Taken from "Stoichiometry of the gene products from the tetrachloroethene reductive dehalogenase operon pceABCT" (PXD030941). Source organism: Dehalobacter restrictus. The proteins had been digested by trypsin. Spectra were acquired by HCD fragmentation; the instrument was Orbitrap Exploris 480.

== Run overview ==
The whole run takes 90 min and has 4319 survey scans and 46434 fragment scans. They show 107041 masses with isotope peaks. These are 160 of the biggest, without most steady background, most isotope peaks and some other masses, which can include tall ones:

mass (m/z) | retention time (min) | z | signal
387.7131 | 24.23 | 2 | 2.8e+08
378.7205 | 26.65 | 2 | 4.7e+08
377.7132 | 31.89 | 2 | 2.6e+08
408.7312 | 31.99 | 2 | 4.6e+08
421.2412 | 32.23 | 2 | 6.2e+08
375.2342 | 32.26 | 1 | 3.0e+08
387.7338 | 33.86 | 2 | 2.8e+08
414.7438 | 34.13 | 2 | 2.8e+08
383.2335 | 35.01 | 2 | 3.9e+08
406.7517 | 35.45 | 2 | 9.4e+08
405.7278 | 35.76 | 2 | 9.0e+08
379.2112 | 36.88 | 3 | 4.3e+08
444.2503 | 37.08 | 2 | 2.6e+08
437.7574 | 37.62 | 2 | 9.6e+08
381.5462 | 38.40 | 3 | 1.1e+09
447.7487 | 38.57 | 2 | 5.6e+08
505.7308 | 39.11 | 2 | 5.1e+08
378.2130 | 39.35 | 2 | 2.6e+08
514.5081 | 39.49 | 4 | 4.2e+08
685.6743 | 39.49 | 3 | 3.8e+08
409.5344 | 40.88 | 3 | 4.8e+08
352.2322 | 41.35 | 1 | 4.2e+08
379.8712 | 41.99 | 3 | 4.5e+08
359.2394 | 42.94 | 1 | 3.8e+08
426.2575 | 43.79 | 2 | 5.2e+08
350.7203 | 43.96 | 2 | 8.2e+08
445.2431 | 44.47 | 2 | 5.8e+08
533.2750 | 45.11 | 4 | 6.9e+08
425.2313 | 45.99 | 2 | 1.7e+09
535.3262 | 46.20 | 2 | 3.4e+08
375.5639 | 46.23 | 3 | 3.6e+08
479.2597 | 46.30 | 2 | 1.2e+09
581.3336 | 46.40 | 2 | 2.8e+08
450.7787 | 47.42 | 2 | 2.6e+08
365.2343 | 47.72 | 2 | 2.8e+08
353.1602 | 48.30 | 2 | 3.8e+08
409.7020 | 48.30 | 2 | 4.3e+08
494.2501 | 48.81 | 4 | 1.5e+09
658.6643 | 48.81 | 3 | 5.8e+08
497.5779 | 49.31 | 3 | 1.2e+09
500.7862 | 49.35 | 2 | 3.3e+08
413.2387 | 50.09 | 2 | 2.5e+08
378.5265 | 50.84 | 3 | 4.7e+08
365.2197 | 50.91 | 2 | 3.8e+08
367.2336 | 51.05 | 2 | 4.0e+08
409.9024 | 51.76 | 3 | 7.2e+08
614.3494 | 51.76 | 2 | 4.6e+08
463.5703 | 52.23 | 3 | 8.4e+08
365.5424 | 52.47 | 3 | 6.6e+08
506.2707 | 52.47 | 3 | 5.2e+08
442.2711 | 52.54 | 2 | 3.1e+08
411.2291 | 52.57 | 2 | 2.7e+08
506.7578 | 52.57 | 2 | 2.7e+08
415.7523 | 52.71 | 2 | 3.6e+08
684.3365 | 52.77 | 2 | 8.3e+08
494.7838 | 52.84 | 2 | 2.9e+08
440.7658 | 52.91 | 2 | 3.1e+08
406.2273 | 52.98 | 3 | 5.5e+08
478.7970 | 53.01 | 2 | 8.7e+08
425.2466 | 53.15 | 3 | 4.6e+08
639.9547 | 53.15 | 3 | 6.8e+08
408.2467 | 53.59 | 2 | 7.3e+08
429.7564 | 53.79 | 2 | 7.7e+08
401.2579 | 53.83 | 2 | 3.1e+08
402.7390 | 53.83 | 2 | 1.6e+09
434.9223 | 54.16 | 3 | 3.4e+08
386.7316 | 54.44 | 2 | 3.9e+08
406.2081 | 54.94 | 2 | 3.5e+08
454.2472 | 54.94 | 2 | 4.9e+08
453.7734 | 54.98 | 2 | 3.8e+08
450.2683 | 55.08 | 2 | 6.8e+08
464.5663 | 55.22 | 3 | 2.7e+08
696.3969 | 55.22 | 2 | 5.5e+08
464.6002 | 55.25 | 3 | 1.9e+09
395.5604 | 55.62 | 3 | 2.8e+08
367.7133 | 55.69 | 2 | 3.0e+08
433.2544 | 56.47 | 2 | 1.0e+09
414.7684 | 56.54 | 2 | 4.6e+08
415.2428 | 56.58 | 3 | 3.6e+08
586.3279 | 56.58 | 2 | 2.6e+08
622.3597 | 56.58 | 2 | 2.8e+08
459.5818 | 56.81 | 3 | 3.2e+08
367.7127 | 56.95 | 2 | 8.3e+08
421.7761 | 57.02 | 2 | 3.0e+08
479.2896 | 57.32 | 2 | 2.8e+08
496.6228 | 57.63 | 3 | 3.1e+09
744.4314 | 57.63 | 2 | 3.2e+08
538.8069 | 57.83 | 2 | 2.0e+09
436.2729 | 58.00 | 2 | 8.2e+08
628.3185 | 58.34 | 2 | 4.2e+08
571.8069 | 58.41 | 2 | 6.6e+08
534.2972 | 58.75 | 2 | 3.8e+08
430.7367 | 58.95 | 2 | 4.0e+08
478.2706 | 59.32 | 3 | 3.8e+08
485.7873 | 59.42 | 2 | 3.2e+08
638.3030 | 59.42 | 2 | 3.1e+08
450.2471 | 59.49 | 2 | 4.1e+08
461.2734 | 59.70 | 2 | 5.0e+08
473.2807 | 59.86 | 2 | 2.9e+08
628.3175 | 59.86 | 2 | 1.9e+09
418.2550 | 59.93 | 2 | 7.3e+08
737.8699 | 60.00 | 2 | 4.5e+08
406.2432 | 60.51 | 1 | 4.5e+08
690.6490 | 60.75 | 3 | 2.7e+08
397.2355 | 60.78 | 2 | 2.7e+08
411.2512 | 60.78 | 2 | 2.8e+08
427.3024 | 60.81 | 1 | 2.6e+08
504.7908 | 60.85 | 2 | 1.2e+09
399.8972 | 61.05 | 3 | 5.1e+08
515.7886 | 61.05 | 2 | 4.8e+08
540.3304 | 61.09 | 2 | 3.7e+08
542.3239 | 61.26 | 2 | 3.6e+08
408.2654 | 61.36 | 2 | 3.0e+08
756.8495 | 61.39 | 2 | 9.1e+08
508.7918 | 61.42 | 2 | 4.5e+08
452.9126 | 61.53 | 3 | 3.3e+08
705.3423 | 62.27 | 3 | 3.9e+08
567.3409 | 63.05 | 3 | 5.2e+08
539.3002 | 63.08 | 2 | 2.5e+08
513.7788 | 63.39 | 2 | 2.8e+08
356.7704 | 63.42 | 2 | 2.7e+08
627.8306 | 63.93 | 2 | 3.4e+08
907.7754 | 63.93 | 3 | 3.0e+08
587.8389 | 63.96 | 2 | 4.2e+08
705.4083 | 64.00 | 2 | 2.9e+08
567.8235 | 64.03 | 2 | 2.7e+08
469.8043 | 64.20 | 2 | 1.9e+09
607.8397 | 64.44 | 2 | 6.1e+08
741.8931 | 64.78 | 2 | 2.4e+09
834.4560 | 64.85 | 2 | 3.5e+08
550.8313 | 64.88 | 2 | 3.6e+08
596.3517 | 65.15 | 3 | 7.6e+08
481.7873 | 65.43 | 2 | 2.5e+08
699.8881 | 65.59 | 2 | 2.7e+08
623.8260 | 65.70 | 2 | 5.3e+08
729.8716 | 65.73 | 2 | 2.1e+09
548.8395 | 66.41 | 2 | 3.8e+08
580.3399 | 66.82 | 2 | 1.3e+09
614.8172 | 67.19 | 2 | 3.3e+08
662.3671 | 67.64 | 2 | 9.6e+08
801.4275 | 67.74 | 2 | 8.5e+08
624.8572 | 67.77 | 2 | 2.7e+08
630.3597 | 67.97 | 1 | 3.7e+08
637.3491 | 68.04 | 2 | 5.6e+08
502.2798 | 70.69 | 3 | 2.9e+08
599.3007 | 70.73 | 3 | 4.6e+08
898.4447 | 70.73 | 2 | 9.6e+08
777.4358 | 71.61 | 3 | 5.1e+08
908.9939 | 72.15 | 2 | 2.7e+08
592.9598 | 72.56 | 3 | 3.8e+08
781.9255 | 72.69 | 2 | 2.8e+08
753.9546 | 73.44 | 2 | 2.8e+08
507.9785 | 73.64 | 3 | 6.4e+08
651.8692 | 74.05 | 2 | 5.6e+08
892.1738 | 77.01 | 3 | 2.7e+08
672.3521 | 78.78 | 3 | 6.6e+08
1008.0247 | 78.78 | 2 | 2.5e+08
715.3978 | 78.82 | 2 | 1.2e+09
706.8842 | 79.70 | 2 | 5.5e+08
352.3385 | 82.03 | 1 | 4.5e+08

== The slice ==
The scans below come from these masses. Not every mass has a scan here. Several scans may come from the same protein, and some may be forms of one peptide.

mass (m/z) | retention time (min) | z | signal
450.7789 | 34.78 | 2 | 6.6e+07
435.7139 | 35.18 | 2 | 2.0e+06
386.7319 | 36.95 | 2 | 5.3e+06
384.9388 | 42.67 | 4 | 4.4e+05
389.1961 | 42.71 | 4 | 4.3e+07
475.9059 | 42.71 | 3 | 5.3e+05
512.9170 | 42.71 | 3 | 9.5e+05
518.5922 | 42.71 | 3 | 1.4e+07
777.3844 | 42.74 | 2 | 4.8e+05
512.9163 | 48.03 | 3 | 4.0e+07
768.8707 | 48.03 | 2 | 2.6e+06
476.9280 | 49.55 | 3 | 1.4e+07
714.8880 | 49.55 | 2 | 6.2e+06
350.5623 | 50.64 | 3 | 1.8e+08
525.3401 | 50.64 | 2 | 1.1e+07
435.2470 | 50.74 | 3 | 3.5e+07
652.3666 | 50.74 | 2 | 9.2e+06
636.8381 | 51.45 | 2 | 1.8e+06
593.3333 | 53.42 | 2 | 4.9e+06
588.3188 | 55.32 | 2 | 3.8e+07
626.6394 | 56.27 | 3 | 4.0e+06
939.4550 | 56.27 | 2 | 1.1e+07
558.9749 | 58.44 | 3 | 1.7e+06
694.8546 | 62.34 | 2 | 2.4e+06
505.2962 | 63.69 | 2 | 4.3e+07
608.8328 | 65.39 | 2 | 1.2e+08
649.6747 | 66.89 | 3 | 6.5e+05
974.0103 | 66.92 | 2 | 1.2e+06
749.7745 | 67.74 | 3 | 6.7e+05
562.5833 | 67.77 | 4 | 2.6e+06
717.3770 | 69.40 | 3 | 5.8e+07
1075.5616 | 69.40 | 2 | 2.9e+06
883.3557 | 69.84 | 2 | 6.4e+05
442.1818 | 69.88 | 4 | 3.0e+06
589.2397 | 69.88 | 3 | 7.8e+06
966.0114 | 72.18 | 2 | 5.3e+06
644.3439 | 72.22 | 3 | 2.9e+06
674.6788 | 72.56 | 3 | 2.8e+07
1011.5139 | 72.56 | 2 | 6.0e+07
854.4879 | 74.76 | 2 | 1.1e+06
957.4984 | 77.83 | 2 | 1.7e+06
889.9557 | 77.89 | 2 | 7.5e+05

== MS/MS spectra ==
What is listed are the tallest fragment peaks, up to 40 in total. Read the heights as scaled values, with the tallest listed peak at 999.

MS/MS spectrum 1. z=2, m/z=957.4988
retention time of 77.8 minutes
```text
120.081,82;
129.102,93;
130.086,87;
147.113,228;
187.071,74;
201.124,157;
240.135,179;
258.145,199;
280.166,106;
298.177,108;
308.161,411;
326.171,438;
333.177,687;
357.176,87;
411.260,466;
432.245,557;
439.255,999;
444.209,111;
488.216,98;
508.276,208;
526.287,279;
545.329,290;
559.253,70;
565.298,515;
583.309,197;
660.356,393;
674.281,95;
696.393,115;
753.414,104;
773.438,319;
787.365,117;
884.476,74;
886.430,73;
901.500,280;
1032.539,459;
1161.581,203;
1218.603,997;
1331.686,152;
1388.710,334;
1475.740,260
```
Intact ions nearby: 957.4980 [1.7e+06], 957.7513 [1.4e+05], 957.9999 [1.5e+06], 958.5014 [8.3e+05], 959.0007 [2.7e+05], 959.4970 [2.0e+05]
Sequences that fit:
* (pyro)-QTILSGLGEMQLDIVGEK	99%
Peak labels:
b4 439.255
y11 1218.603
y3 333.177
y4 432.245
b6-H2O 565.298
a4 411.260
y9 1032.539
b3 326.171
b3-H2O 308.161
y6 660.356
y13 1388.710
y7 773.438
y5 545.329
y8 901.500
b5 526.287
y14 1475.740
y1 147.113
b5-H2O 508.276
y10 1161.581
y2-H2O 258.145
b6 583.309
internal-LS 201.124
y12 1331.686
b7 696.393
a3 298.177
b8 753.414
internal-MQLD 488.216
y1-H2O 129.102
internal-QLD 357.176
y1-NH3 130.086
internal-GE 187.071
y8-NH3 884.476

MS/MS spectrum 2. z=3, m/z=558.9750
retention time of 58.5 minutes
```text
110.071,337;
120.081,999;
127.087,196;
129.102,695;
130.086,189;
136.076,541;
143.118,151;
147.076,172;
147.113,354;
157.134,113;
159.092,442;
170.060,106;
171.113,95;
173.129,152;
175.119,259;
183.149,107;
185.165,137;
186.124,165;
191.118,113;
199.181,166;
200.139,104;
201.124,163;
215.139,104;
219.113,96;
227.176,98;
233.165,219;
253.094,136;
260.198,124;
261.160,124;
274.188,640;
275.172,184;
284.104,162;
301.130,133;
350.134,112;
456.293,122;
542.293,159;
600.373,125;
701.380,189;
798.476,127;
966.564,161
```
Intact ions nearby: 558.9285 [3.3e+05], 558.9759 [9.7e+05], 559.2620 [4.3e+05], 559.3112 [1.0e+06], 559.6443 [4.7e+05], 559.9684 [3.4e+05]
Sequences that fit:
* FLADYVPAPTPIDKK	85%
Peak labels:
Imm-F 120.081
y1-H2O 129.102
Imm-Y 136.076
y1 147.113
a2 233.165
y1-NH3 130.086
y9 966.564
y7 798.476
y5 600.373
b2 261.160
internal-ADY 350.134

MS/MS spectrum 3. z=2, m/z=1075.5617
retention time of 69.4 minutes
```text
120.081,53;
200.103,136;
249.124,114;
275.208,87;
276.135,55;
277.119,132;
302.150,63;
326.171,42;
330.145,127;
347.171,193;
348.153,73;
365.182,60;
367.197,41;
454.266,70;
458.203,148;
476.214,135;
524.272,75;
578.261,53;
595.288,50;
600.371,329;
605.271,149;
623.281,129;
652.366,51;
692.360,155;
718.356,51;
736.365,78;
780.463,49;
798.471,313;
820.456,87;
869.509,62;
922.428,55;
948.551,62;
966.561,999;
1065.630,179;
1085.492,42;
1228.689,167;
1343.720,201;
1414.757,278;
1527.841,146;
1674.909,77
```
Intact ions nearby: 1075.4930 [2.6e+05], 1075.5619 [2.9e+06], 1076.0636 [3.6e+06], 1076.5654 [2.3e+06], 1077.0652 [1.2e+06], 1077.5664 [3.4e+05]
Relative to scan 2, the neutral mass is about 475.21 Da heavier. The peaks in common include that scan's y5, y7 and y9. Shifted by that mass: scan 2's b2 to 736.365 (b6 here).
Sequences that fit:
* EFAQFLADYVPAPTPIDKK	99%
Peak labels:
y9 966.561
y5 600.371
y7 798.471
y13 1414.757
y12 1343.720
internal-FAQ 347.171
y10 1065.630
y11 1228.689
b5-H2O 605.271
b4-H2O 458.203
y14 1527.841
internal-AQ 200.103
b4 476.214
b2 277.119
b5 623.281
b3-H2O 330.145
a2 249.124
y2 275.208
b6 736.365
y15 1674.909
internal-PTPID 524.272
b3 348.153
internal-PIDK 454.266
y8 869.509
y9-H2O 948.551
b8 922.428
internal-QF 276.135
Imm-F 120.081
internal-PTPIDK 652.366
b6-H2O 718.356
a5 595.288
y7-H2O 780.463
b9 1085.492
internal-PID 326.171
internal-PAPT 367.197

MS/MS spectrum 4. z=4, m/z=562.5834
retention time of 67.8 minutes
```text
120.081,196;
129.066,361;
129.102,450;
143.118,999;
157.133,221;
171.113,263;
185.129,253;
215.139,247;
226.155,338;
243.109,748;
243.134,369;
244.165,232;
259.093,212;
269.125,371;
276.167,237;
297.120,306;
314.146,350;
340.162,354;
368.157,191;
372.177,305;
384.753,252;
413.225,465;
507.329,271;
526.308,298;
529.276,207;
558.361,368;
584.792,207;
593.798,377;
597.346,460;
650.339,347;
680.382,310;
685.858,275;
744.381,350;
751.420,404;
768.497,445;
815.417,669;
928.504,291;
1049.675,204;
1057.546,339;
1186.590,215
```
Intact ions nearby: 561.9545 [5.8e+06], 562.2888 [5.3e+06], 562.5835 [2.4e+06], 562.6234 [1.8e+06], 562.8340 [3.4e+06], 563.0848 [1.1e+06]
Sequences that fit:
* GIQLDGIEFPKPALPLSVKPK	90%
Peak labels:
a2 143.118
y1-H2O 129.102
y7 768.497
y5 558.361
y2-H2O 226.155
internal-PKPAL 507.329
b2 171.113
y7^2 384.753
y2 244.165
y10 1049.675
Imm-F 120.081
Probably co-isolated: AGNAALEELAM(ox)ALHTR, charge 3, m/z 561.95; its peaks: b2 129.066, b3 243.109, y2 276.167, b4 314.146, y3 413.225, y4 526.308, y5 597.346, y6 744.381, y7 815.417, y8 928.504, y9 1057.546, y10 1186.590

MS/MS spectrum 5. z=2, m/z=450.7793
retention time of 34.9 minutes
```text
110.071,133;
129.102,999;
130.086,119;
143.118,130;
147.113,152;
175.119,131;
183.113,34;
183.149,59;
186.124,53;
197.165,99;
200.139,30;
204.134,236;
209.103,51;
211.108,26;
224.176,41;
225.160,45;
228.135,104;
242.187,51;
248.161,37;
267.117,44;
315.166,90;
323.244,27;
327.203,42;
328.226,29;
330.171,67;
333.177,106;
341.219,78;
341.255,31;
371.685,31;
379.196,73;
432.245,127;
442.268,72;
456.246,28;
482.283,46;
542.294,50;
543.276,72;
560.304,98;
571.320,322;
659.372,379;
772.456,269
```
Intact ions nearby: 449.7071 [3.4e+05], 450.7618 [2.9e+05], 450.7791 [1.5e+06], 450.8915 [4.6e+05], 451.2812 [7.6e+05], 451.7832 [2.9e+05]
Sequences that fit:
* KLVQVEGK	99%
Peak labels:
y1-H2O 129.102
y6 659.372
y7 772.456
y2 204.134
y1 147.113
y4 432.245
y1-NH3 130.086
y3 333.177
internal-VQ 228.135
y5 560.304
y3-H2O 315.166
internal-LVQ 341.219
prec-NH3^2 442.268
y5-NH3 543.276
y2-H2O 186.124
b2 242.187
y5-H2O 542.294
b2-NH3 225.160
internal-VQV 327.203
b2-H2O 224.176
b3 341.255
internal-VQ-CO 200.139
internal-VQVE 456.246
b3-H2O 323.244

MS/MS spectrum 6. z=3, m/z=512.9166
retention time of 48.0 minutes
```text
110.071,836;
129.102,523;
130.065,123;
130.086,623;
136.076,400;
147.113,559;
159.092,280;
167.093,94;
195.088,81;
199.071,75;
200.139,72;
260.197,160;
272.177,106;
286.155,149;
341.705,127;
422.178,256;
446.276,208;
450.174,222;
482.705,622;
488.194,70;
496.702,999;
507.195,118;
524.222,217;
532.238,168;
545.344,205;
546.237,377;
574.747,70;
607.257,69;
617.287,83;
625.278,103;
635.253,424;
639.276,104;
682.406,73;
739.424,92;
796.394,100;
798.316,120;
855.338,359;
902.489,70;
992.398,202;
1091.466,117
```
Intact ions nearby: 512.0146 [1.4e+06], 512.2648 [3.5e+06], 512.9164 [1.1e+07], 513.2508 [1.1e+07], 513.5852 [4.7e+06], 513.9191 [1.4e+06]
Sequences that fit:
* (pyro)-QSGGHGQYGHVWIK	99%
Peak labels:
b10^2 496.702
Imm-H 110.071
y1-NH3 130.086
y1 147.113
y1-H2O 129.102
b7 635.253
Imm-Y 136.076
b11^2 546.237
b9 855.338
Imm-W 159.092
a5 422.178
b5 450.174
y3 446.276
y4 545.344
b10 992.398
y2 260.197
internal-VW 286.155
y5^2 341.705
b8 798.316
b6 507.195
b11 1091.466
b12^2 639.276
internal-GH-CO 167.093
y6 739.424
internal-GH 195.088
b2 199.071
y5 682.406
y7 902.489
b10-NH3^2 488.194
a7 607.257

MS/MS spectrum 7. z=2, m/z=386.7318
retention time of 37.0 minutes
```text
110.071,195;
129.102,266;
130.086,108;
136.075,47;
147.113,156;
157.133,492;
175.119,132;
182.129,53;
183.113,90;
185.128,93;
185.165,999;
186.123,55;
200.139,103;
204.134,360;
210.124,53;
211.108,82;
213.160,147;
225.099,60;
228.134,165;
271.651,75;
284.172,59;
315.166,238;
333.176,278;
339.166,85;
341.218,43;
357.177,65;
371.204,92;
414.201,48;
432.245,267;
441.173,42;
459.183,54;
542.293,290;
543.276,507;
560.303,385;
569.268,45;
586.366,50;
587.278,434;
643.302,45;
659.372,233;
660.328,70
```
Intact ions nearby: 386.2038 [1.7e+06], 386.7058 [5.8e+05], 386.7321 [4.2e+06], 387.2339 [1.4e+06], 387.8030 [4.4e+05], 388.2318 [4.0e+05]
Against scan 5, this peptide measures about 128.09 Da lighter. Shared peaks include scan 5's y1, y2, y3, y4, y5 and y6. Moved by the same mass: scan 5's b3 to 213.160 (b2 here).
Sequences that fit:
* LVQVEGK	99%
Peak labels:
a2 185.165
y5-NH3 543.276
y5 560.303
y2 204.134
y5-H2O 542.293
y3 333.176
y4 432.245
y1-H2O 129.102
y3-H2O 315.166
y6 659.372
internal-VQ 228.134
y1 147.113
b2 213.160
y1-NH3 130.086
internal-VQ-CO 200.139
internal-QVE-H2O 339.166
y5-H2O^2 271.651
internal-QVE 357.177
y2-H2O 186.123
internal-QVEG 414.201
b3 341.218

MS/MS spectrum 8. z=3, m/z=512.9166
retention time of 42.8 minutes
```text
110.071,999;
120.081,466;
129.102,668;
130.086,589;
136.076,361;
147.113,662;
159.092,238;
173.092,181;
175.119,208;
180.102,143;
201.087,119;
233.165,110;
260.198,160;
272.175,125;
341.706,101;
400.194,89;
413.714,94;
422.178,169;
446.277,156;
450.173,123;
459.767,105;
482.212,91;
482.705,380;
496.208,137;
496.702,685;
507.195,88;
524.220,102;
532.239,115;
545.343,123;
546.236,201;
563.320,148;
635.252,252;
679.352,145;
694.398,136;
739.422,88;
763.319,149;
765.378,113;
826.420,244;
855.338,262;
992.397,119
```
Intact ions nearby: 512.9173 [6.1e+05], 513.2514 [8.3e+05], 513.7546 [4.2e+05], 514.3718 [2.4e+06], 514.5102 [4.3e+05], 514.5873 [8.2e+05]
Same precursor as scan 6, but 5 min earlier. Recurring here: scan 6's b10^2, b11^2, y1, y2, y3, y4, y5^2 and y6.
Sequences that fit:
* (pyro)-QSGGHGQYGHVWIK	99%
Peak labels:
Imm-H 110.071
b10^2 496.702
y1-H2O 129.102
y1 147.113
y1-NH3 130.086
Imm-Y 136.076
b9 855.338
b7 635.252
Imm-W 159.092
b11^2 546.236
a5 422.178
y2 260.198
y3 446.277
b5 450.173
y4 545.343
b10 992.397
y5^2 341.706
b6 507.195
y6 739.422

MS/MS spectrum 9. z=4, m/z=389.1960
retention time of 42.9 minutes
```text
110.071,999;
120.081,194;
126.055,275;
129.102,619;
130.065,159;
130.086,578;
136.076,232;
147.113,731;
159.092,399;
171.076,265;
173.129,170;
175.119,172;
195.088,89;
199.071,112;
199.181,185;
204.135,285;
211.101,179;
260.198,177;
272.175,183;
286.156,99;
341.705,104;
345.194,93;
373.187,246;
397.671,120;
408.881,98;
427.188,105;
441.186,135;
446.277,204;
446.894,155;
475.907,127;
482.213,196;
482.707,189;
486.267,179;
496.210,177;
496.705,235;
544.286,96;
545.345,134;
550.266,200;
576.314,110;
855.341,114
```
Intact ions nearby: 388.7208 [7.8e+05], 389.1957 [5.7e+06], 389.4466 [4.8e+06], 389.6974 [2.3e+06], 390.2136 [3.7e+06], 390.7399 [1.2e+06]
Relative to scan 6, the neutral mass is about 17.03 Da heavier. Recurring here: scan 6's y1, y2, y3, y4 and y5^2.
Sequences that fit:
* QSGGHGQYGHVWIK	99%
Peak labels:
Imm-H 110.071
y1 147.113
y1-H2O 129.102
y1-NH3 130.086
Imm-W 159.092
b10-NH3^2 496.705
Imm-Y 136.076
y3 446.277
b10-H2O^2 496.210
y2 260.198
y12^3 446.894
y4 545.345
y13^3 475.907
b9-NH3 855.341
b2-NH3 199.071
y5^2 341.705
internal-VW 286.156
y10^3 408.881
y9^2 544.286
internal-GH 195.088

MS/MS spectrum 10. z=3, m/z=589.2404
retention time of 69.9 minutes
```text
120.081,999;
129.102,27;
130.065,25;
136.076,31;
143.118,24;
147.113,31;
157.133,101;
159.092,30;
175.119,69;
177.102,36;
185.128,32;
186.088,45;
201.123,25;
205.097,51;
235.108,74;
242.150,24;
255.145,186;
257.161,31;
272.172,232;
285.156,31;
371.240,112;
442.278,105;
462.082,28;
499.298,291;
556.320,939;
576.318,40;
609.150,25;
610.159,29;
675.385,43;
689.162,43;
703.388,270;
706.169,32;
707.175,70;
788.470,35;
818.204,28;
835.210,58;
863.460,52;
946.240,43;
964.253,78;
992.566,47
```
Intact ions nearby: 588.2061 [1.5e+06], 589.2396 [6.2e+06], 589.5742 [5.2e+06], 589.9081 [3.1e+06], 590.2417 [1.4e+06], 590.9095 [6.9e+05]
Sequences that fit:
* DFEFNEEVFGGAVPR, carrying an iron(III) ion in place of three protons (+52.911 Da) at an undetermined site	90%
Peak labels:
Imm-F 120.081
y6 556.320
y5 499.298
y7 703.388
y2 272.172
y2-NH3 255.145
y3 371.240
y4 442.278
b7 964.253
a2 235.108
y1 175.119
b6 835.210
internal-FG 205.097
internal-GGA 186.088
b7-H2O 946.240
internal-FG-CO 177.102
b5 706.169
internal-GGAV 285.156

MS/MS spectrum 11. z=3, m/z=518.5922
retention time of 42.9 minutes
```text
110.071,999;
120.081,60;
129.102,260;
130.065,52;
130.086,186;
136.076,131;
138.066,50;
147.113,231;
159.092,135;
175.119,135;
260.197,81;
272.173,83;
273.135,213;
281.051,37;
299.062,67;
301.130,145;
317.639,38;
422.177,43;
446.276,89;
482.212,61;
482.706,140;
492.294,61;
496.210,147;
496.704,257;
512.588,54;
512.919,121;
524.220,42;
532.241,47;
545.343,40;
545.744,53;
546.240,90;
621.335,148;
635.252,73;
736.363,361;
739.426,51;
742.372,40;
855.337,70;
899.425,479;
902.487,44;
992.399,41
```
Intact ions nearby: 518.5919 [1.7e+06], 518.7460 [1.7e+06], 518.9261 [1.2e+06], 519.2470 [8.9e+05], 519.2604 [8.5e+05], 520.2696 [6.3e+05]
Same neutral mass as scan 9, in a different charge state and at about the same time. Shared peaks include scan 9's y1, y2, y3 and y4.
Sequences that fit:
* QSGGHGQYGHVWIK	99%
Peak labels:
Imm-H 110.071
y1-H2O 129.102
b10-NH3^2 496.704
y1 147.113
y1-NH3 130.086
b10-H2O^2 496.210
Imm-W 159.092
Imm-Y 136.076
prec-NH3^3 512.919
b11-NH3^2 546.240
y3 446.276
y2 260.197
b7-NH3 635.252
b9-NH3 855.337
prec-H2O^3 512.588
b11-H2O^2 545.744
y6 739.426
y7 902.487
b6 524.220
b10-NH3 992.399
y4 545.343
b7-H2O^2 317.639

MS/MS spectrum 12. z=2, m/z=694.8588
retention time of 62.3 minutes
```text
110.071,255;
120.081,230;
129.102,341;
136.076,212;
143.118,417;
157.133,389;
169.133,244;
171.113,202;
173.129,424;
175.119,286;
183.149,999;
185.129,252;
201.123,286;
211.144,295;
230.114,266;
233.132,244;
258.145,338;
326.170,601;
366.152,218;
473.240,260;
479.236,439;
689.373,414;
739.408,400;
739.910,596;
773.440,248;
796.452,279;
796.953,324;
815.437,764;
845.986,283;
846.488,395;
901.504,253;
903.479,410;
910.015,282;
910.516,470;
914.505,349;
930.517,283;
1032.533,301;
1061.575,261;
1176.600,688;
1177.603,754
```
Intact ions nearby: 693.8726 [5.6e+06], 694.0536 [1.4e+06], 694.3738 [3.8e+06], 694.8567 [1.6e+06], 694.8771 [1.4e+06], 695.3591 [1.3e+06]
Against scan 1, the neutral mass is about 525.28 Da lighter. Recurring here: that scan's y7, y8 and y9. Moved by the same mass: that scan's b7 to 171.113 (b2 here).
Sequences that fit:
* GLGEMQLDIVGEK	85%
Peak labels:
a2 143.118
y1-H2O 129.102
y2-H2O 258.145
y9 1032.533
y8 901.504
y7 773.440
b2 171.113

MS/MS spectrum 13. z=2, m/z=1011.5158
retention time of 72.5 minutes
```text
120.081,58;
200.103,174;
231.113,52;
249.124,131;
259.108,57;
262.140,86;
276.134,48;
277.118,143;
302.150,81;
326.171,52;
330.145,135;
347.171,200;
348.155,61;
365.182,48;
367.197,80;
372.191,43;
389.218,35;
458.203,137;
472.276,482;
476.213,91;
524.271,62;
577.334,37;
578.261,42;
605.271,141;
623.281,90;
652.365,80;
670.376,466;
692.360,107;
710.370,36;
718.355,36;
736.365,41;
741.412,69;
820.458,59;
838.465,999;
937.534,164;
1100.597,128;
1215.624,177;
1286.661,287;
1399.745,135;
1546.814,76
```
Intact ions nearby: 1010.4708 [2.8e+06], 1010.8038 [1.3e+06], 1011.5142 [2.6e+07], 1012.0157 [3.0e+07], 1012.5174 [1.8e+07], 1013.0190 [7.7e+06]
Compared with scan 3, the neutral mass is about 128.09 Da lighter. Recurring here: that scan's b2, b3, b4, b5 and b6. Moved by the same mass: that scan's y5 to 472.276 (y4 here), y7 to 670.376 (y6 here), y8 to 741.412 (y7 here), y9 to 838.465 (y8 here), y10 to 937.534 (y9 here).
Sequences that fit:
* EFAQFLADYVPAPTPIDK	99%
Peak labels:
y8 838.465
y4 472.276
y6 670.376
y12 1286.661
internal-FAQ 347.171
y11 1215.624
internal-AQ 200.103
y9 937.534
b2 277.118
b5-H2O 605.271
b4-H2O 458.203
b3-H2O 330.145
y13 1399.745
a2 249.124
y10 1100.597
b4 476.213
b5 623.281
y2 262.140
y6-H2O 652.365
internal-PAPT 367.197
y14 1546.814
y7 741.412
internal-PTPID 524.271
b3 348.155
y8-H2O 820.458
Imm-F 120.081
b2-H2O 259.108
internal-PID 326.171
internal-QF 276.134
b6 736.365
internal-PAPTPI 577.334
b6-H2O 718.355
internal-QFL 389.218

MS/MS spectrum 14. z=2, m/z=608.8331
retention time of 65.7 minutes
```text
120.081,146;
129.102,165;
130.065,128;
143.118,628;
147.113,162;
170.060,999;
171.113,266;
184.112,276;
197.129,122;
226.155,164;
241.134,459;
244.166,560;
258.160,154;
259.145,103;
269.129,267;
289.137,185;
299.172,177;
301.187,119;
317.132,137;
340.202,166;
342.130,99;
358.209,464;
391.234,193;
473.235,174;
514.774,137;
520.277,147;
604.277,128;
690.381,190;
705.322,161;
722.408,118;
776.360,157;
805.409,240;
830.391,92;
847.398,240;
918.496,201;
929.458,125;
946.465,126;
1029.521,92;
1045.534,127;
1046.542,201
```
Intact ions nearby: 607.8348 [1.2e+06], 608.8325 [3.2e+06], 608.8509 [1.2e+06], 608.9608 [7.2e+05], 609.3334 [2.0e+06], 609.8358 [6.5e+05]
Sequences that fit:
* GIQLDGIEFPK	99%
Peak labels:
a2 143.118
y2 244.166
b2 171.113
y7 805.409
y8 918.496
y3 391.234
y6 690.381
b3 299.172
y1-H2O 129.102
y2-H2O 226.155
y1 147.113
y4 520.277
Imm-F 120.081
y9-H2O^2 514.774
y9-NH3 1029.521

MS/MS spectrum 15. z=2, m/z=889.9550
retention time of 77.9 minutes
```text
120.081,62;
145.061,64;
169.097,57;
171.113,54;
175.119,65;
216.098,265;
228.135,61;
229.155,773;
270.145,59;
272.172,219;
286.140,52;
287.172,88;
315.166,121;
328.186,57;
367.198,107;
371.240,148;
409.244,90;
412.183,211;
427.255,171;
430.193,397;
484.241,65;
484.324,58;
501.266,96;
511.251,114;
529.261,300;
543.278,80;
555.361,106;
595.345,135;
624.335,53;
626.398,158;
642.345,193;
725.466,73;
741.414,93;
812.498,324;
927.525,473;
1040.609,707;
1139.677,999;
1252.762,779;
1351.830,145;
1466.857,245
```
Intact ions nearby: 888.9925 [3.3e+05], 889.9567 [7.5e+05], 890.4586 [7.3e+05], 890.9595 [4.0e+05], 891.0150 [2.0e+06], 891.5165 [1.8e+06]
Relative to scan 13, this peptide measures about 243.12 Da lighter. Moved by the same mass: scan 13's y4 to 229.155 (y2 here), y6 to 427.255 (y4 here), y8 to 595.345 (y6 here).
Sequences that fit:
* EFAQFLADYVPAPTPI	60%
Peak labels:
y2 229.155
y4 427.255
y6 595.345
y4-H2O 409.244
Imm-F 120.081

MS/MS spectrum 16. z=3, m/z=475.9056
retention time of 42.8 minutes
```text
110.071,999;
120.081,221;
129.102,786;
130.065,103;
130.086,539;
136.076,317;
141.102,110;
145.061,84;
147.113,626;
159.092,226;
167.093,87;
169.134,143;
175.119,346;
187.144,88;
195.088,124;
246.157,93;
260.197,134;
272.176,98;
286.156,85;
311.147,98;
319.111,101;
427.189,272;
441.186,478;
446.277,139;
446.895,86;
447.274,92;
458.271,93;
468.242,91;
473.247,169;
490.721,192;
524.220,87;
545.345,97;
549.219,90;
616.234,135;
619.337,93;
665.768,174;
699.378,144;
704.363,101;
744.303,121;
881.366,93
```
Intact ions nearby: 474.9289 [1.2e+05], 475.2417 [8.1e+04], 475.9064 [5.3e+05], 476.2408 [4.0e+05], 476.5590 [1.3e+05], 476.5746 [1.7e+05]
Against scan 11, this peptide measures about 128.06 Da lighter. The two peak together, so the shorter may have broken off the longer in the ion source. The peaks in common include that scan's y1, y2, y3 and y4.
Sequences that fit:
* SGGHGQYGHVWIK	99%
Peak labels:
Imm-H 110.071
y1-H2O 129.102
y1 147.113
y1-NH3 130.086
b9^2 441.186
Imm-Y 136.076
Imm-W 159.092
b10^2 490.721
y3 446.277
y2 260.197
internal-GH 195.088
b8 744.303
y4 545.345
b9 881.366
internal-GH-CO 167.093
b6 524.220
y12^3 446.895
internal-VW 286.156
b2 145.061

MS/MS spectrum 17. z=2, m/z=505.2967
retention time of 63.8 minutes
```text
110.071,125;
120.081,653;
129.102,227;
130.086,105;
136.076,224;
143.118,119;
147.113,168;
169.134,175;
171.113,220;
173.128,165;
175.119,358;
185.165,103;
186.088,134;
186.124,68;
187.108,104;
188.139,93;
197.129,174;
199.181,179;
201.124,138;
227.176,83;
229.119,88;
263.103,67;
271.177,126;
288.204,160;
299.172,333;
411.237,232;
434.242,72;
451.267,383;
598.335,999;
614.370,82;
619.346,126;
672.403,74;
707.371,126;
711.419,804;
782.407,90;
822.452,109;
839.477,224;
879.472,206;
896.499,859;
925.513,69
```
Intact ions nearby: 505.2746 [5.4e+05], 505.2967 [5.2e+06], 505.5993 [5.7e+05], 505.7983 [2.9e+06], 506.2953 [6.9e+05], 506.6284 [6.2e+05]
Sequences that fit:
* LGQLFYLR	99%
Peak labels:
y4 598.335
y7 896.499
y5 711.419
Imm-F 120.081
y3 451.267
y1 175.119
b3 299.172
Imm-Y 136.076
y6 839.477
b2 171.113
y7-NH3 879.472
y2 288.204
internal-GQ 186.088
a3 271.177
a2 143.118
y6-NH3 822.452
y3-NH3 434.242

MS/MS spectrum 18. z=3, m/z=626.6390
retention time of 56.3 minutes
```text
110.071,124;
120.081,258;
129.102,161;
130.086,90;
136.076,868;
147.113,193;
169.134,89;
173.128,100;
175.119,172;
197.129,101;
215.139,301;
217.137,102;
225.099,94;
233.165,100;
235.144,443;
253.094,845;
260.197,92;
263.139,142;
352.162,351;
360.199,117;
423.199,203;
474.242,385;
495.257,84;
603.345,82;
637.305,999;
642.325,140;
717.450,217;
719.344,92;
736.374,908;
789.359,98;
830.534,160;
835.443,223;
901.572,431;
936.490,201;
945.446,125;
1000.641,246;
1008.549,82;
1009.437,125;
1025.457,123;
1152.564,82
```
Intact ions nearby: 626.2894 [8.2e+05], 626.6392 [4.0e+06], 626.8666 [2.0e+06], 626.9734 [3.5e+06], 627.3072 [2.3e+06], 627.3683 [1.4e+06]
Sequences that fit:
* VYGGTFTSETVVYNANR	99%
Peak labels:
y5 637.305
y6 736.374
Imm-Y 136.076
a2 235.144
y4 474.242
Imm-F 120.081
y7 835.443
y8 936.490
y1 175.119
b2 263.139
b10-H2O 1025.457
y3 360.199
y6-NH3 719.344
y10 1152.564
Probably co-isolated: DHVAIGSTVLLK, charge 2, m/z 626.87; its peaks: y1 147.113, b2 253.094, y2 260.197, b3 352.162, b4 423.199, y7 717.450, y8 830.534, y9 901.572, y10 1000.641

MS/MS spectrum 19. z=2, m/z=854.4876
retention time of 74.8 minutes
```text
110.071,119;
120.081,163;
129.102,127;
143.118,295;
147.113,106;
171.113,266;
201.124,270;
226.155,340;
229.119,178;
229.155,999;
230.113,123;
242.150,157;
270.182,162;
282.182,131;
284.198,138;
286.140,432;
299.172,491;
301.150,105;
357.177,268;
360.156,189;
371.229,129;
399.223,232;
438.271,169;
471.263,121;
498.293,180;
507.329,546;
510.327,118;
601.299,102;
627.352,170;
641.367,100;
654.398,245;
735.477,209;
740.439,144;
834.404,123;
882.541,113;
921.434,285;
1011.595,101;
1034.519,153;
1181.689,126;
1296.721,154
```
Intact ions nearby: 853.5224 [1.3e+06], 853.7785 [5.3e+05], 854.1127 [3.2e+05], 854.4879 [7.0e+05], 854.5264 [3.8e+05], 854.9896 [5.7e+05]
Compared with scan 14, the neutral mass is about 491.31 Da heavier. The peaks in common include scan 14's b2 and b3. Shifted by that mass: scan 14's y2 to 735.477 (y7 here), y3 to 882.541 (y8 here), y4 to 1011.595 (y9 here), y6 to 1181.689 (y11 here), y7 to 1296.721 (y12 here).
Sequences that fit:
* GIQLDGIEFPKPALPL	99%
Peak labels:
y2 229.155
internal-PKPAL 507.329
b3 299.172
internal-LDG 286.140
a2 143.118
internal-QLD 357.177
b2 171.113
internal-LDGI 399.223
y7 735.477
Imm-F 120.081
y12 1296.721
internal-PAL 282.182
y11 1181.689
y5 510.327
y8 882.541
y9 1011.595

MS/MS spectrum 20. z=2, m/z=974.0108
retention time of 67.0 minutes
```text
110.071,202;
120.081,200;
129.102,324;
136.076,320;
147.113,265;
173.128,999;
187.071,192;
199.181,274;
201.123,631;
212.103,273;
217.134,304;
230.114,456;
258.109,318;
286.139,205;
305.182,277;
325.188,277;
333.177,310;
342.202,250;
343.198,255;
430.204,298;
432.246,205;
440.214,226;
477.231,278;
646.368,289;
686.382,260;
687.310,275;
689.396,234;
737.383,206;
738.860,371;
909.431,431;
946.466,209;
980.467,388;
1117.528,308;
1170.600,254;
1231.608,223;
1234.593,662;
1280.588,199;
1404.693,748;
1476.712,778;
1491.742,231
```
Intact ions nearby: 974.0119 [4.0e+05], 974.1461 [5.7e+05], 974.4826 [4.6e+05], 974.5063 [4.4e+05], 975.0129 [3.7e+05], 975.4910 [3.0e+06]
Compared with scan 1, the neutral mass is about 33.02 Da heavier. Recurring here: that scan's y1, y3 and y4.
Sequences that fit:
* QTILSGLGEM(ox)QLDIVGEK	90%
Peak labels:
y13 1404.693
y11 1234.593
b2 230.114
y1-H2O 129.102
y3 333.177
b3-H2O 325.188
b2-H2O 212.103
y1 147.113
b3 343.198
y11-CH4SO 1170.600
internal-LDI 342.202
y14 1491.742
y4 432.246
internal-VGE 286.139

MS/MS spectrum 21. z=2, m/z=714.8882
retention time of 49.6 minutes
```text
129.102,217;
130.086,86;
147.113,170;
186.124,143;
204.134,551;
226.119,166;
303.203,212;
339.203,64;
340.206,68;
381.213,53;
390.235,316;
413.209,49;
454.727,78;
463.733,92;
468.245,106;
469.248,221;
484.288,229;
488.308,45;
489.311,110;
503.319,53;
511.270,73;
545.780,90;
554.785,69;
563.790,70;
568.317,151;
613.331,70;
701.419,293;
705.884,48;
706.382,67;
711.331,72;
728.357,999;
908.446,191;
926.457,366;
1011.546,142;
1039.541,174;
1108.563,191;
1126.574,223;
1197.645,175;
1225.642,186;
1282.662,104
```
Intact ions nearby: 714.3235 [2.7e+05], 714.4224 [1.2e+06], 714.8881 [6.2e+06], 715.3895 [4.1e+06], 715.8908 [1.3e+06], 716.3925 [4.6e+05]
Sequences that fit:
* RLVDEDPTISVGK	99%
Peak labels:
b6 728.357
y2 204.134
b8 926.457
y4 390.235
y7 701.419
b4 484.288
b10 1126.574
y1-H2O 129.102
y3 303.203
b10-H2O 1108.563
b8-H2O 908.446
b11 1225.642
a11 1197.645
b9 1039.541
y1 147.113
y2-H2O 186.124
a9 1011.546
b12 1282.662
b8^2 463.733
y1-NH3 130.086
b8-H2O^2 454.727
b9-H2O^2 511.270
b6-NH3 711.331
b10^2 563.790
b5 613.331
b10-H2O^2 554.785
prec-NH3^2 706.382
y5 503.319
b7^2 413.209
prec-H2O^2 705.884

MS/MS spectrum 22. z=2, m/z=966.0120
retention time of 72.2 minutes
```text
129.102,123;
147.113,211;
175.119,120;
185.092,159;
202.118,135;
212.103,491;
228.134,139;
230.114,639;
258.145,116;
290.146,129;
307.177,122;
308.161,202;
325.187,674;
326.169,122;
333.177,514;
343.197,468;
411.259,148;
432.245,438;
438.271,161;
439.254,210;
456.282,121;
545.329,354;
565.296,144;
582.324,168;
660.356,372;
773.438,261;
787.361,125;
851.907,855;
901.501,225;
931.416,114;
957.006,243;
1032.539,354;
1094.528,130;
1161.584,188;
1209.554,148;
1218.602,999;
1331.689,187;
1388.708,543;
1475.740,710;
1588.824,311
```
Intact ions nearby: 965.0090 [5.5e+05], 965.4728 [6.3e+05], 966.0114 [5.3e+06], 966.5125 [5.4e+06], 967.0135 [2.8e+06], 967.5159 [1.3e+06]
Against scan 20, this peptide measures about 16.00 Da lighter. Shared peaks include scan 20's b2, b3, y1, y3 and y4. Moved by the same mass: scan 20's y11 to 1218.602, y13 to 1388.708, y14 to 1475.740.
Sequences that fit:
* QTILSGLGEMQLDIVGEK	99%
Peak labels:
y11 1218.602
y14 1475.740
b3-H2O 325.187
b2 230.114
y13 1388.708
y3 333.177
b2-H2O 212.103
b3 343.197
y4 432.245
y6 660.356
y9 1032.539
y5 545.329
y15 1588.824
y7 773.438
prec-H2O^2 957.006
y8 901.501
y1 147.113
b4-NH3 439.254
y10 1161.584
y12 1331.689
b6-H2O 582.324
b4-H2O 438.271
internal-GLG 228.134
a2 202.118
y1-H2O 129.102
b3-NH3 326.169
b4 456.282
y2-H2O 258.145

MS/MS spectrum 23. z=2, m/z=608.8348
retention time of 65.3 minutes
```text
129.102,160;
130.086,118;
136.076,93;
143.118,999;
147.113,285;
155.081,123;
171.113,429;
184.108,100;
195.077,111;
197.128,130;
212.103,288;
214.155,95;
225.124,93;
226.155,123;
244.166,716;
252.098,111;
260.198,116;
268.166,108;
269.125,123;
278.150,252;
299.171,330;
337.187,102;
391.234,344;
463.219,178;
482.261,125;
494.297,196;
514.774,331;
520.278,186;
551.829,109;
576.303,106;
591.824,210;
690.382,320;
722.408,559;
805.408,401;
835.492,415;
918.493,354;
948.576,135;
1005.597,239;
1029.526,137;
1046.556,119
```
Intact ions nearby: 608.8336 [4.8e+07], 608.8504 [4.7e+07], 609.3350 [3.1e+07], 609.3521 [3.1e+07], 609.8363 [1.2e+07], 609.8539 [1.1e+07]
The same precursor as scan 14 and at about the same time. Shared peaks include that scan's b3, y1, y2, y3, y4, y6, y7 and y8.
Sequences that fit:
* GIQLDGIEFPK	99%
Peak labels:
a2 143.118
y2 244.166
b2 171.113
y7 805.408
y8 918.493
y3 391.234
y9-H2O^2 514.774
b3 299.171
y6 690.382
y1 147.113
y4 520.278
y1-H2O 129.102
y9-NH3 1029.526
y2-H2O 226.155
y9 1046.556
y1-NH3 130.086

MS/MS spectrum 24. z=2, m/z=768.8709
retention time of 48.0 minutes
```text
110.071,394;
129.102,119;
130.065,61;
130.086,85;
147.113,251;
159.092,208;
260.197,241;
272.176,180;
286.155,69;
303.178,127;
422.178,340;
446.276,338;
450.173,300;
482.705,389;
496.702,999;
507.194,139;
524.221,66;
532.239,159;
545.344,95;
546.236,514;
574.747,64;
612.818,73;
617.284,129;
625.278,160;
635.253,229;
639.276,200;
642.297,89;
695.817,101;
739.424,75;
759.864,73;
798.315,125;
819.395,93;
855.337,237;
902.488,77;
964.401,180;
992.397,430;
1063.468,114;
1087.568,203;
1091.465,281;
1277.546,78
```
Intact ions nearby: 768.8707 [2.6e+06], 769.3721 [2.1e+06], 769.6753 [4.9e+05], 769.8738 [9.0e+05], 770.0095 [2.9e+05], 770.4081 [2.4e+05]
Same neutral mass as scan 6, at another charge and at about the same time. Recurring here: scan 6's b11^2, b12^2, y1, y2, y3, y4, y6 and y7.
Sequences that fit:
* (pyro)-QSGGHGQYGHVWIK	99%
Peak labels:
b10^2 496.702
b11^2 546.236
b10 992.397
Imm-H 110.071
a5 422.178
y3 446.276
b5 450.173
b11 1091.465
y1 147.113
y2 260.197
b9 855.337
b7 635.253
Imm-W 159.092
y9 1087.568
b12^2 639.276
a10 964.401
b6 507.194
b8 798.315
y1-H2O 129.102
a11 1063.468
b13^2 695.817
y4 545.344
y1-NH3 130.086
b12 1277.546
y7 902.488
y6 739.424
prec-H2O^2 759.864
y10^2 612.818
internal-VW 286.155

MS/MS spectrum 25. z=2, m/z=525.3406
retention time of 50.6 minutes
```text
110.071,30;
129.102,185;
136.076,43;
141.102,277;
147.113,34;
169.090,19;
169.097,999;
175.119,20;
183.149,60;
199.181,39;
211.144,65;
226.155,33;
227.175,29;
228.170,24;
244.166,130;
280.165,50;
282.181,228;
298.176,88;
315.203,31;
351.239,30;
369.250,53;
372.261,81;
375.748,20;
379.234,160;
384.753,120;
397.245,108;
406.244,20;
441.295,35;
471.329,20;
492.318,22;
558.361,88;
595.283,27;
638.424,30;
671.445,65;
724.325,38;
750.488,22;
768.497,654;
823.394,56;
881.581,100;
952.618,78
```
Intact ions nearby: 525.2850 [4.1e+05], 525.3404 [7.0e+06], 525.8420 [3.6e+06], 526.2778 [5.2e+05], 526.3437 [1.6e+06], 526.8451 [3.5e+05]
Against scan 4, the neutral mass is about 1197.64 Da lighter. The peaks in common include scan 4's y2, y5, y7 and y7^2.
Sequences that fit:
* PALPLSVKPK	99%
Peak labels:
b2 169.097
y7 768.497
a2 141.102
b3 282.181
y1-H2O 129.102
b4 379.234
y2 244.166
y7^2 384.753
internal-PLSV 397.245
y8 881.581
internal-PLS 298.176
y5 558.361
y3 372.261
y9 952.618
internal-LP 211.144
y6 671.445
internal-LP-CO 183.149
internal-PLS-H2O 280.165
y8^2 441.295
y1 147.113
y2-H2O 226.155
internal-SVK 315.203
a4 351.239
internal-VK 228.170
y7-H2O 750.488
b5 492.318
y4 471.329
y7-H2O^2 375.748

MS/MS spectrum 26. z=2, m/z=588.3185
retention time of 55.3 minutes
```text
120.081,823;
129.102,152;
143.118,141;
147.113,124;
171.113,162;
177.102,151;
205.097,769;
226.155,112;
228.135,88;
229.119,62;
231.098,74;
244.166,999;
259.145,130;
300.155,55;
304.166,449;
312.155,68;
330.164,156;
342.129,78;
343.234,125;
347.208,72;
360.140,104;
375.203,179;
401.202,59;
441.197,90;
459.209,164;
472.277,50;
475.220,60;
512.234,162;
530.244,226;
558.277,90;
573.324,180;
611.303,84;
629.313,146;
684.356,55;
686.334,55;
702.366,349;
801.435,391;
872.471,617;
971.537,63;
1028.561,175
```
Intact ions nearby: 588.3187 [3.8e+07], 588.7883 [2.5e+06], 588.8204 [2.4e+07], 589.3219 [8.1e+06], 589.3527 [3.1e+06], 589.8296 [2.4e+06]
Sequences that fit:
* FGVAVETEVPK	99%
Peak labels:
y2 244.166
Imm-F 120.081
b2 205.097
y8 872.471
b3 304.166
y7 801.435
y6 702.366
y5 573.324
b4 375.203
y10 1028.561
internal-VETE 459.209
internal-VA 171.113
internal-VET 330.164
y1-H2O 129.102
a2 177.102
internal-VA-CO 143.118
y3 343.234
y1 147.113
y2-H2O 226.155
internal-ETE 360.140
internal-GVA 228.135
internal-ETE-H2O 342.129
internal-ET 231.098
a4 347.208
internal-VET-H2O 312.155
y9 971.537
internal-VE 229.119
internal-AVET 401.202
y6-H2O 684.356
internal-AVE 300.155
y4 472.277

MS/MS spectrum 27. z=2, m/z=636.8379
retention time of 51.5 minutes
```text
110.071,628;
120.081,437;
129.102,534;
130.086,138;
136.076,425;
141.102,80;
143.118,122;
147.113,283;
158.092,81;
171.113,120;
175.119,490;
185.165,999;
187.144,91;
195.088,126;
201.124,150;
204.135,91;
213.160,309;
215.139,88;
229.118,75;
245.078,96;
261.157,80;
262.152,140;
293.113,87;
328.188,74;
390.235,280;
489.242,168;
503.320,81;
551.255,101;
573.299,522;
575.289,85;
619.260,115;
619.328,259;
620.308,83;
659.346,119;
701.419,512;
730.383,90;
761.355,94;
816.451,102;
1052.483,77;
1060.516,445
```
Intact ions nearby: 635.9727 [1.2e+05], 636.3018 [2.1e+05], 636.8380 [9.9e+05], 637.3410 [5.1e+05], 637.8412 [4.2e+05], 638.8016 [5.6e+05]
Compared with scan 21, this peptide measures about 156.10 Da lighter. The peaks in common include that scan's y1, y2, y4, y5 and y7. Moved by the same mass: that scan's b4 to 328.188 (b3 here).
Sequences that fit:
* LVDEDPTISVGK	99%
Peak labels:
a2 185.165
y1-H2O 129.102
y7 701.419
y10 1060.516
b2 213.160
y1 147.113
y4 390.235
y1-NH3 130.086
y8 816.451
y2 204.135
y5 503.320
b3 328.188

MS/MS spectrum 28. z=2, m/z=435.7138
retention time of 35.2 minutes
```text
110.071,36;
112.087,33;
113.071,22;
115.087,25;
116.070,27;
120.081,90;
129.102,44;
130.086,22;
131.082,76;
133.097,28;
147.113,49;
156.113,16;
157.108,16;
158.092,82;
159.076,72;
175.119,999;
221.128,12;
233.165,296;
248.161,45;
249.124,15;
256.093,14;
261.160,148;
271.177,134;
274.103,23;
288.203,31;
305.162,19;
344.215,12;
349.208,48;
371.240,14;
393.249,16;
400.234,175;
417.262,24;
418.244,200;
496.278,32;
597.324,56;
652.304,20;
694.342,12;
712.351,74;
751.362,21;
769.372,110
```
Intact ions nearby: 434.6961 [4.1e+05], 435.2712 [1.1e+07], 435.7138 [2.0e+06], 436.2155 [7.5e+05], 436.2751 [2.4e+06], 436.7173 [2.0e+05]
Sequences that fit:
* TGDTFTTK	99%
Peak labels:
y7 769.372
Imm-F 120.081
a2 131.082
y6 712.351
b2 159.076
y5 597.324
y1 147.113
y3 349.208
y2 248.161
y1-H2O 129.102
y4 496.278
b3 274.103
y1-NH3 130.086
y7-H2O 751.362
b3-H2O 256.093
y6-H2O 694.342

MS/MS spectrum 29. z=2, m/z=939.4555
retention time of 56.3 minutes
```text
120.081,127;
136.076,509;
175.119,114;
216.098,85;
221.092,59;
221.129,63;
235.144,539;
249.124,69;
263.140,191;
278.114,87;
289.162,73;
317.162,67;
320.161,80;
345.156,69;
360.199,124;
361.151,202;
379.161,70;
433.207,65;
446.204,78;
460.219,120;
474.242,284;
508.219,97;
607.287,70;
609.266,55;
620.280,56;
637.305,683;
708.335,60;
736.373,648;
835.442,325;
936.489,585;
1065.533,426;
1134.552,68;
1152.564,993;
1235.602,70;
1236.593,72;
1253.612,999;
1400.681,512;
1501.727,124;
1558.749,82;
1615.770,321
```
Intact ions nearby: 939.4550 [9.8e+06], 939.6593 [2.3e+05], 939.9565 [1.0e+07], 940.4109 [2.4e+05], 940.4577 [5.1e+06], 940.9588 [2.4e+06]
The same neutral mass as scan 18, at another charge and at about the same time. Shared peaks include scan 18's y1, y3, y4, y5, y6, y7, y8 and y10.
Sequences that fit:
* VYGGTFTSETVVYNANR	99%
Peak labels:
y11 1253.612
y10 1152.564
y5 637.305
y6 736.373
y8 936.489
a2 235.144
y12 1400.681
Imm-Y 136.076
y9 1065.533
y7 835.442
y15 1615.770
y4 474.242
b2 263.140
Imm-F 120.081
y13 1501.727
y3 360.199
b5-H2O 460.219
y1 175.119
internal-YN 278.114
internal-GGT 216.098
y14 1558.749
b3 320.161
y2 289.162
y11-NH3 1236.593
y11-H2O 1235.602
internal-YGGT 379.161
b6-H2O 607.287
internal-TF 249.124
y10-H2O 1134.552
internal-TF-CO 221.129
b7-H2O 708.335
internal-YG 221.092
y5-NH3 620.280

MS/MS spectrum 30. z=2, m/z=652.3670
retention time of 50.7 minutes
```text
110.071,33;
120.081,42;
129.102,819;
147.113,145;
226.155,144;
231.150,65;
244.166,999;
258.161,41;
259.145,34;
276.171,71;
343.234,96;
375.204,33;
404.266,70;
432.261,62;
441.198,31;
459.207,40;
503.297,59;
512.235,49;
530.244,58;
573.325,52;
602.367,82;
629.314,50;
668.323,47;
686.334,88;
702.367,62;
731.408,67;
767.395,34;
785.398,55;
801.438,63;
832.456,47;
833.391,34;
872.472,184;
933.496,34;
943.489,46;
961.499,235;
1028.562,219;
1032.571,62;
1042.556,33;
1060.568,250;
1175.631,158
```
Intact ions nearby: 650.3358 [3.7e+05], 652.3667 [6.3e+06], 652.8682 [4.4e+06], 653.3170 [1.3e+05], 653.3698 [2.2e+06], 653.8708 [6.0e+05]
Against scan 26, this peptide measures about 128.10 Da heavier. Shared peaks include that scan's y1, y2, y3, y5, y6, y7, y8 and y10. Moved by the same mass: that scan's b3 to 432.261 (b4 here), b4 to 503.297 (b5 here).
Sequences that fit:
* KFGVAVETEVPK	99%
Peak labels:
y2 244.166
y1-H2O 129.102
b10 1060.568
b9 961.499
y10 1028.562
y8 872.472
y11 1175.631
y1 147.113
y2-H2O 226.155
y3 343.234
b6 602.367
b2 276.171
a4 404.266
b7 731.408
y7 801.438
b4 432.261
y6 702.367
a10 1032.571
b5 503.297
y5 573.325
b8 832.456
b9-H2O 943.489
Imm-F 120.081
b2-H2O 258.161
internal-VETE 459.207
b2-NH3 259.145
internal-FGVA 375.204
b10-H2O 1042.556

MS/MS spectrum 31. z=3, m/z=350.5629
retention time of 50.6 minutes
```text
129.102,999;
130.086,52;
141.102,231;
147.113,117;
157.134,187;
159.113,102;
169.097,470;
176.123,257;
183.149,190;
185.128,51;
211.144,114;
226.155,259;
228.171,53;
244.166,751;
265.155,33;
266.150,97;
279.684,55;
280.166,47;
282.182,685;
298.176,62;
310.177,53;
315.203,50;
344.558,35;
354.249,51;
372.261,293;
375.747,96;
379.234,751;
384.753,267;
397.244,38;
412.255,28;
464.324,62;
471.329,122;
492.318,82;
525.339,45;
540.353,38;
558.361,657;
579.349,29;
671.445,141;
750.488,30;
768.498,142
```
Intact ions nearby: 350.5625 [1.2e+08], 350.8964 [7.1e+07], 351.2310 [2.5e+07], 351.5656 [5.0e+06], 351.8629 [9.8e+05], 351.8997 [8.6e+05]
The same neutral mass as scan 25, at another charge and at about the same time. Recurring here: scan 25's y1, y2, y3, y4, y5, y6, y7 and y7^2.
Sequences that fit:
* PALPLSVKPK	99%
Peak labels:
y1-H2O 129.102
y2 244.166
b4 379.234
b3 282.182
y5 558.361
b2 169.097
y3 372.261
y7^2 384.753
y2-H2O 226.155
a2 141.102
internal-LP-CO 183.149
internal-AL-CO 157.134
y7 768.498
y6 671.445
y4 471.329
y1 147.113
internal-LP 211.144
y7-H2O^2 375.747
b5 492.318
a5 464.324
internal-PLS 298.176
y5^2 279.684
internal-VK 228.171
y1-NH3 130.086
internal-AL 185.128
y3-H2O 354.249
internal-SVK 315.203
internal-PLS-H2O 280.166
prec^2 525.339
y5-H2O 540.353
internal-PLSV 397.244
prec-H2O^3 344.558
y7-H2O 750.488
b6 579.349
internal-SVKP 412.255

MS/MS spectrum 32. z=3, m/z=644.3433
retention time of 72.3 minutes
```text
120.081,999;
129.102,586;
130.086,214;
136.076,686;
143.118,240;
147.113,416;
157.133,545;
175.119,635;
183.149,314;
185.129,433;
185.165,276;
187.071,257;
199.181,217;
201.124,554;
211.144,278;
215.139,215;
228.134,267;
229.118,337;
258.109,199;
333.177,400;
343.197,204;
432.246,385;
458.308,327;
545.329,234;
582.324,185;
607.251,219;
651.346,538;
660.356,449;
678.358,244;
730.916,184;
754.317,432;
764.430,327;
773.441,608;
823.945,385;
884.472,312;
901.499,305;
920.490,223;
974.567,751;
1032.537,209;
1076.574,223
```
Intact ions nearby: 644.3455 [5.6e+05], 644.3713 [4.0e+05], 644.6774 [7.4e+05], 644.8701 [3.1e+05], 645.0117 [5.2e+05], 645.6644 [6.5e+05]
Same neutral mass as scan 22, in a different charge state and at about the same time. Shared peaks include scan 22's y1, y3, y4, y5, y6, y7, y8 and y9.
Sequences that fit:
* QTILSGLGEMQLDIVGEK	99%
Peak labels:
y7 773.441
y1-H2O 129.102
y6 660.356
y1 147.113
y3 333.177
y4 432.246
y8-NH3 884.472
y8 901.499
internal-GLG 228.134
y5 545.329
y1-NH3 130.086
y9 1032.537
b3 343.197
b6-H2O 582.324

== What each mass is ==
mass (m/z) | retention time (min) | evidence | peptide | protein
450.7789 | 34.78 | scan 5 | KLVQVEGK | Elongation factor G (A0A857DHC2)
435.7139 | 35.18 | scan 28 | TGDTFTTK | Elongation factor G (A0A857DHC2)
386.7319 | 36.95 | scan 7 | LVQVEGK | Elongation factor G (A0A857DHC2)
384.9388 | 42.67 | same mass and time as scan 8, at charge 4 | (pyro)-QSGGHGQYGHVWIK | Elongation factor G (A0A857DHC2)
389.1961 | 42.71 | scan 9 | QSGGHGQYGHVWIK | Elongation factor G (A0A857DHC2)
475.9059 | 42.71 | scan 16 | SGGHGQYGHVWIK | Elongation factor G (A0A857DHC2)
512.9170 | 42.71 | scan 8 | (pyro)-QSGGHGQYGHVWIK | Elongation factor G (A0A857DHC2)
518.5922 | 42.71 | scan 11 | QSGGHGQYGHVWIK | Elongation factor G (A0A857DHC2)
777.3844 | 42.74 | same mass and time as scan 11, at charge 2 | QSGGHGQYGHVWIK | Elongation factor G (A0A857DHC2)
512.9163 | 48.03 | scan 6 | (pyro)-QSGGHGQYGHVWIK | Elongation factor G (A0A857DHC2)
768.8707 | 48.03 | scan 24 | (pyro)-QSGGHGQYGHVWIK | Elongation factor G (A0A857DHC2)
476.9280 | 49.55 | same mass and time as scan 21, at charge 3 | RLVDEDPTISVGK | Elongation factor G (A0A857DHC2)
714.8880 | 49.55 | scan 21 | RLVDEDPTISVGK | Elongation factor G (A0A857DHC2)
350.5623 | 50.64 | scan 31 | PALPLSVKPK | Elongation factor G (A0A857DHC2)
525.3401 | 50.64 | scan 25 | PALPLSVKPK | Elongation factor G (A0A857DHC2)
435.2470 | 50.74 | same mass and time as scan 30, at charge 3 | KFGVAVETEVPK | Elongation factor G (A0A857DHC2)
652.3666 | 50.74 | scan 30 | KFGVAVETEVPK | Elongation factor G (A0A857DHC2)
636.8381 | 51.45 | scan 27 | LVDEDPTISVGK | Elongation factor G (A0A857DHC2)
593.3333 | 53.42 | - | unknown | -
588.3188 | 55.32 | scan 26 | FGVAVETEVPK | Elongation factor G (A0A857DHC2)
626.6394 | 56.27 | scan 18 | VYGGTFTSETVVYNANR | Elongation factor G (A0A857DHC2)
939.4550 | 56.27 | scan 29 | VYGGTFTSETVVYNANR | Elongation factor G (A0A857DHC2)
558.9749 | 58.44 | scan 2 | FLADYVPAPTPIDKK | Elongation factor G (A0A857DHC2)
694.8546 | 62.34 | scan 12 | GLGEMQLDIVGEK | Elongation factor G (A0A857DHC2)
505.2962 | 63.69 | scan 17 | LGQLFYLR | Elongation factor G (A0A857DHC2)
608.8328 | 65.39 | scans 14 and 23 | GIQLDGIEFPK | Elongation factor G (A0A857DHC2)
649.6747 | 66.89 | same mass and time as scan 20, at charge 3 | QTILSGLGEM(ox)QLDIVGEK | Elongation factor G (A0A857DHC2)
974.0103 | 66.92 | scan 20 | QTILSGLGEM(ox)QLDIVGEK | Elongation factor G (A0A857DHC2)
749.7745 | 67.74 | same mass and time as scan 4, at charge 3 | GIQLDGIEFPKPALPLSVKPK | Elongation factor G (A0A857DHC2)
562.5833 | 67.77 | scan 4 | GIQLDGIEFPKPALPLSVKPK | Elongation factor G (A0A857DHC2)
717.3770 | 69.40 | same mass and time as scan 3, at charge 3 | EFAQFLADYVPAPTPIDKK | Elongation factor G (A0A857DHC2)
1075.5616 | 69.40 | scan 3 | EFAQFLADYVPAPTPIDKK | Elongation factor G (A0A857DHC2)
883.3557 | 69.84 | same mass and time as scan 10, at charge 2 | DFEFNEEVFGGAVPR, carrying an iron(III) ion in place of three protons (+52.911 Da) at an undetermined site | Elongation factor G (A0A857DHC2)
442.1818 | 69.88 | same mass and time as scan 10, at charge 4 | DFEFNEEVFGGAVPR + an iron(III) ion in place of three protons (+52.911 Da) (site open) | Elongation factor G (A0A857DHC2)
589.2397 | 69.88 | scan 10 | DFEFNEEVFGGAVPR, carrying an iron(III) ion in place of three protons (+52.911 Da) at an undetermined site | Elongation factor G (A0A857DHC2)
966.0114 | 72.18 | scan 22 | QTILSGLGEMQLDIVGEK | Elongation factor G (A0A857DHC2)
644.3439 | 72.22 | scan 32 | QTILSGLGEMQLDIVGEK | Elongation factor G (A0A857DHC2)
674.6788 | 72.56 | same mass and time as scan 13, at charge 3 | EFAQFLADYVPAPTPIDK | Elongation factor G (A0A857DHC2)
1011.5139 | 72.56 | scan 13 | EFAQFLADYVPAPTPIDK | Elongation factor G (A0A857DHC2)
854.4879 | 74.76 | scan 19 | GIQLDGIEFPKPALPL | Elongation factor G (A0A857DHC2)
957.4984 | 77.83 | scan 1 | (pyro)-QTILSGLGEMQLDIVGEK | Elongation factor G (A0A857DHC2)
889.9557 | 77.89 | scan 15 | EFAQFLADYVPAPTPI (uncertain) | Elongation factor G (A0A857DHC2), if the peptide is right

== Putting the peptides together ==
- Scans 1, 2, 3, 4, 5, 6, 7, 8, 9, 10, 11, 12, 13, 14, 16, 17, 18, 19, 20, 21, 22, 23, 24, 25, 26, 27, 28, 29, 30, 31 and 32: 21 peptides of Elongation factor G (GQ588_08695, A0A857DHC2). These scans cover residues 253-271, 292-308, 314-321, 347-354, 357-377, 391-403, 409-426, 430-441, 450-457, 461-474 and 482-496 of its 659 residues. Scan 15 may belong here too.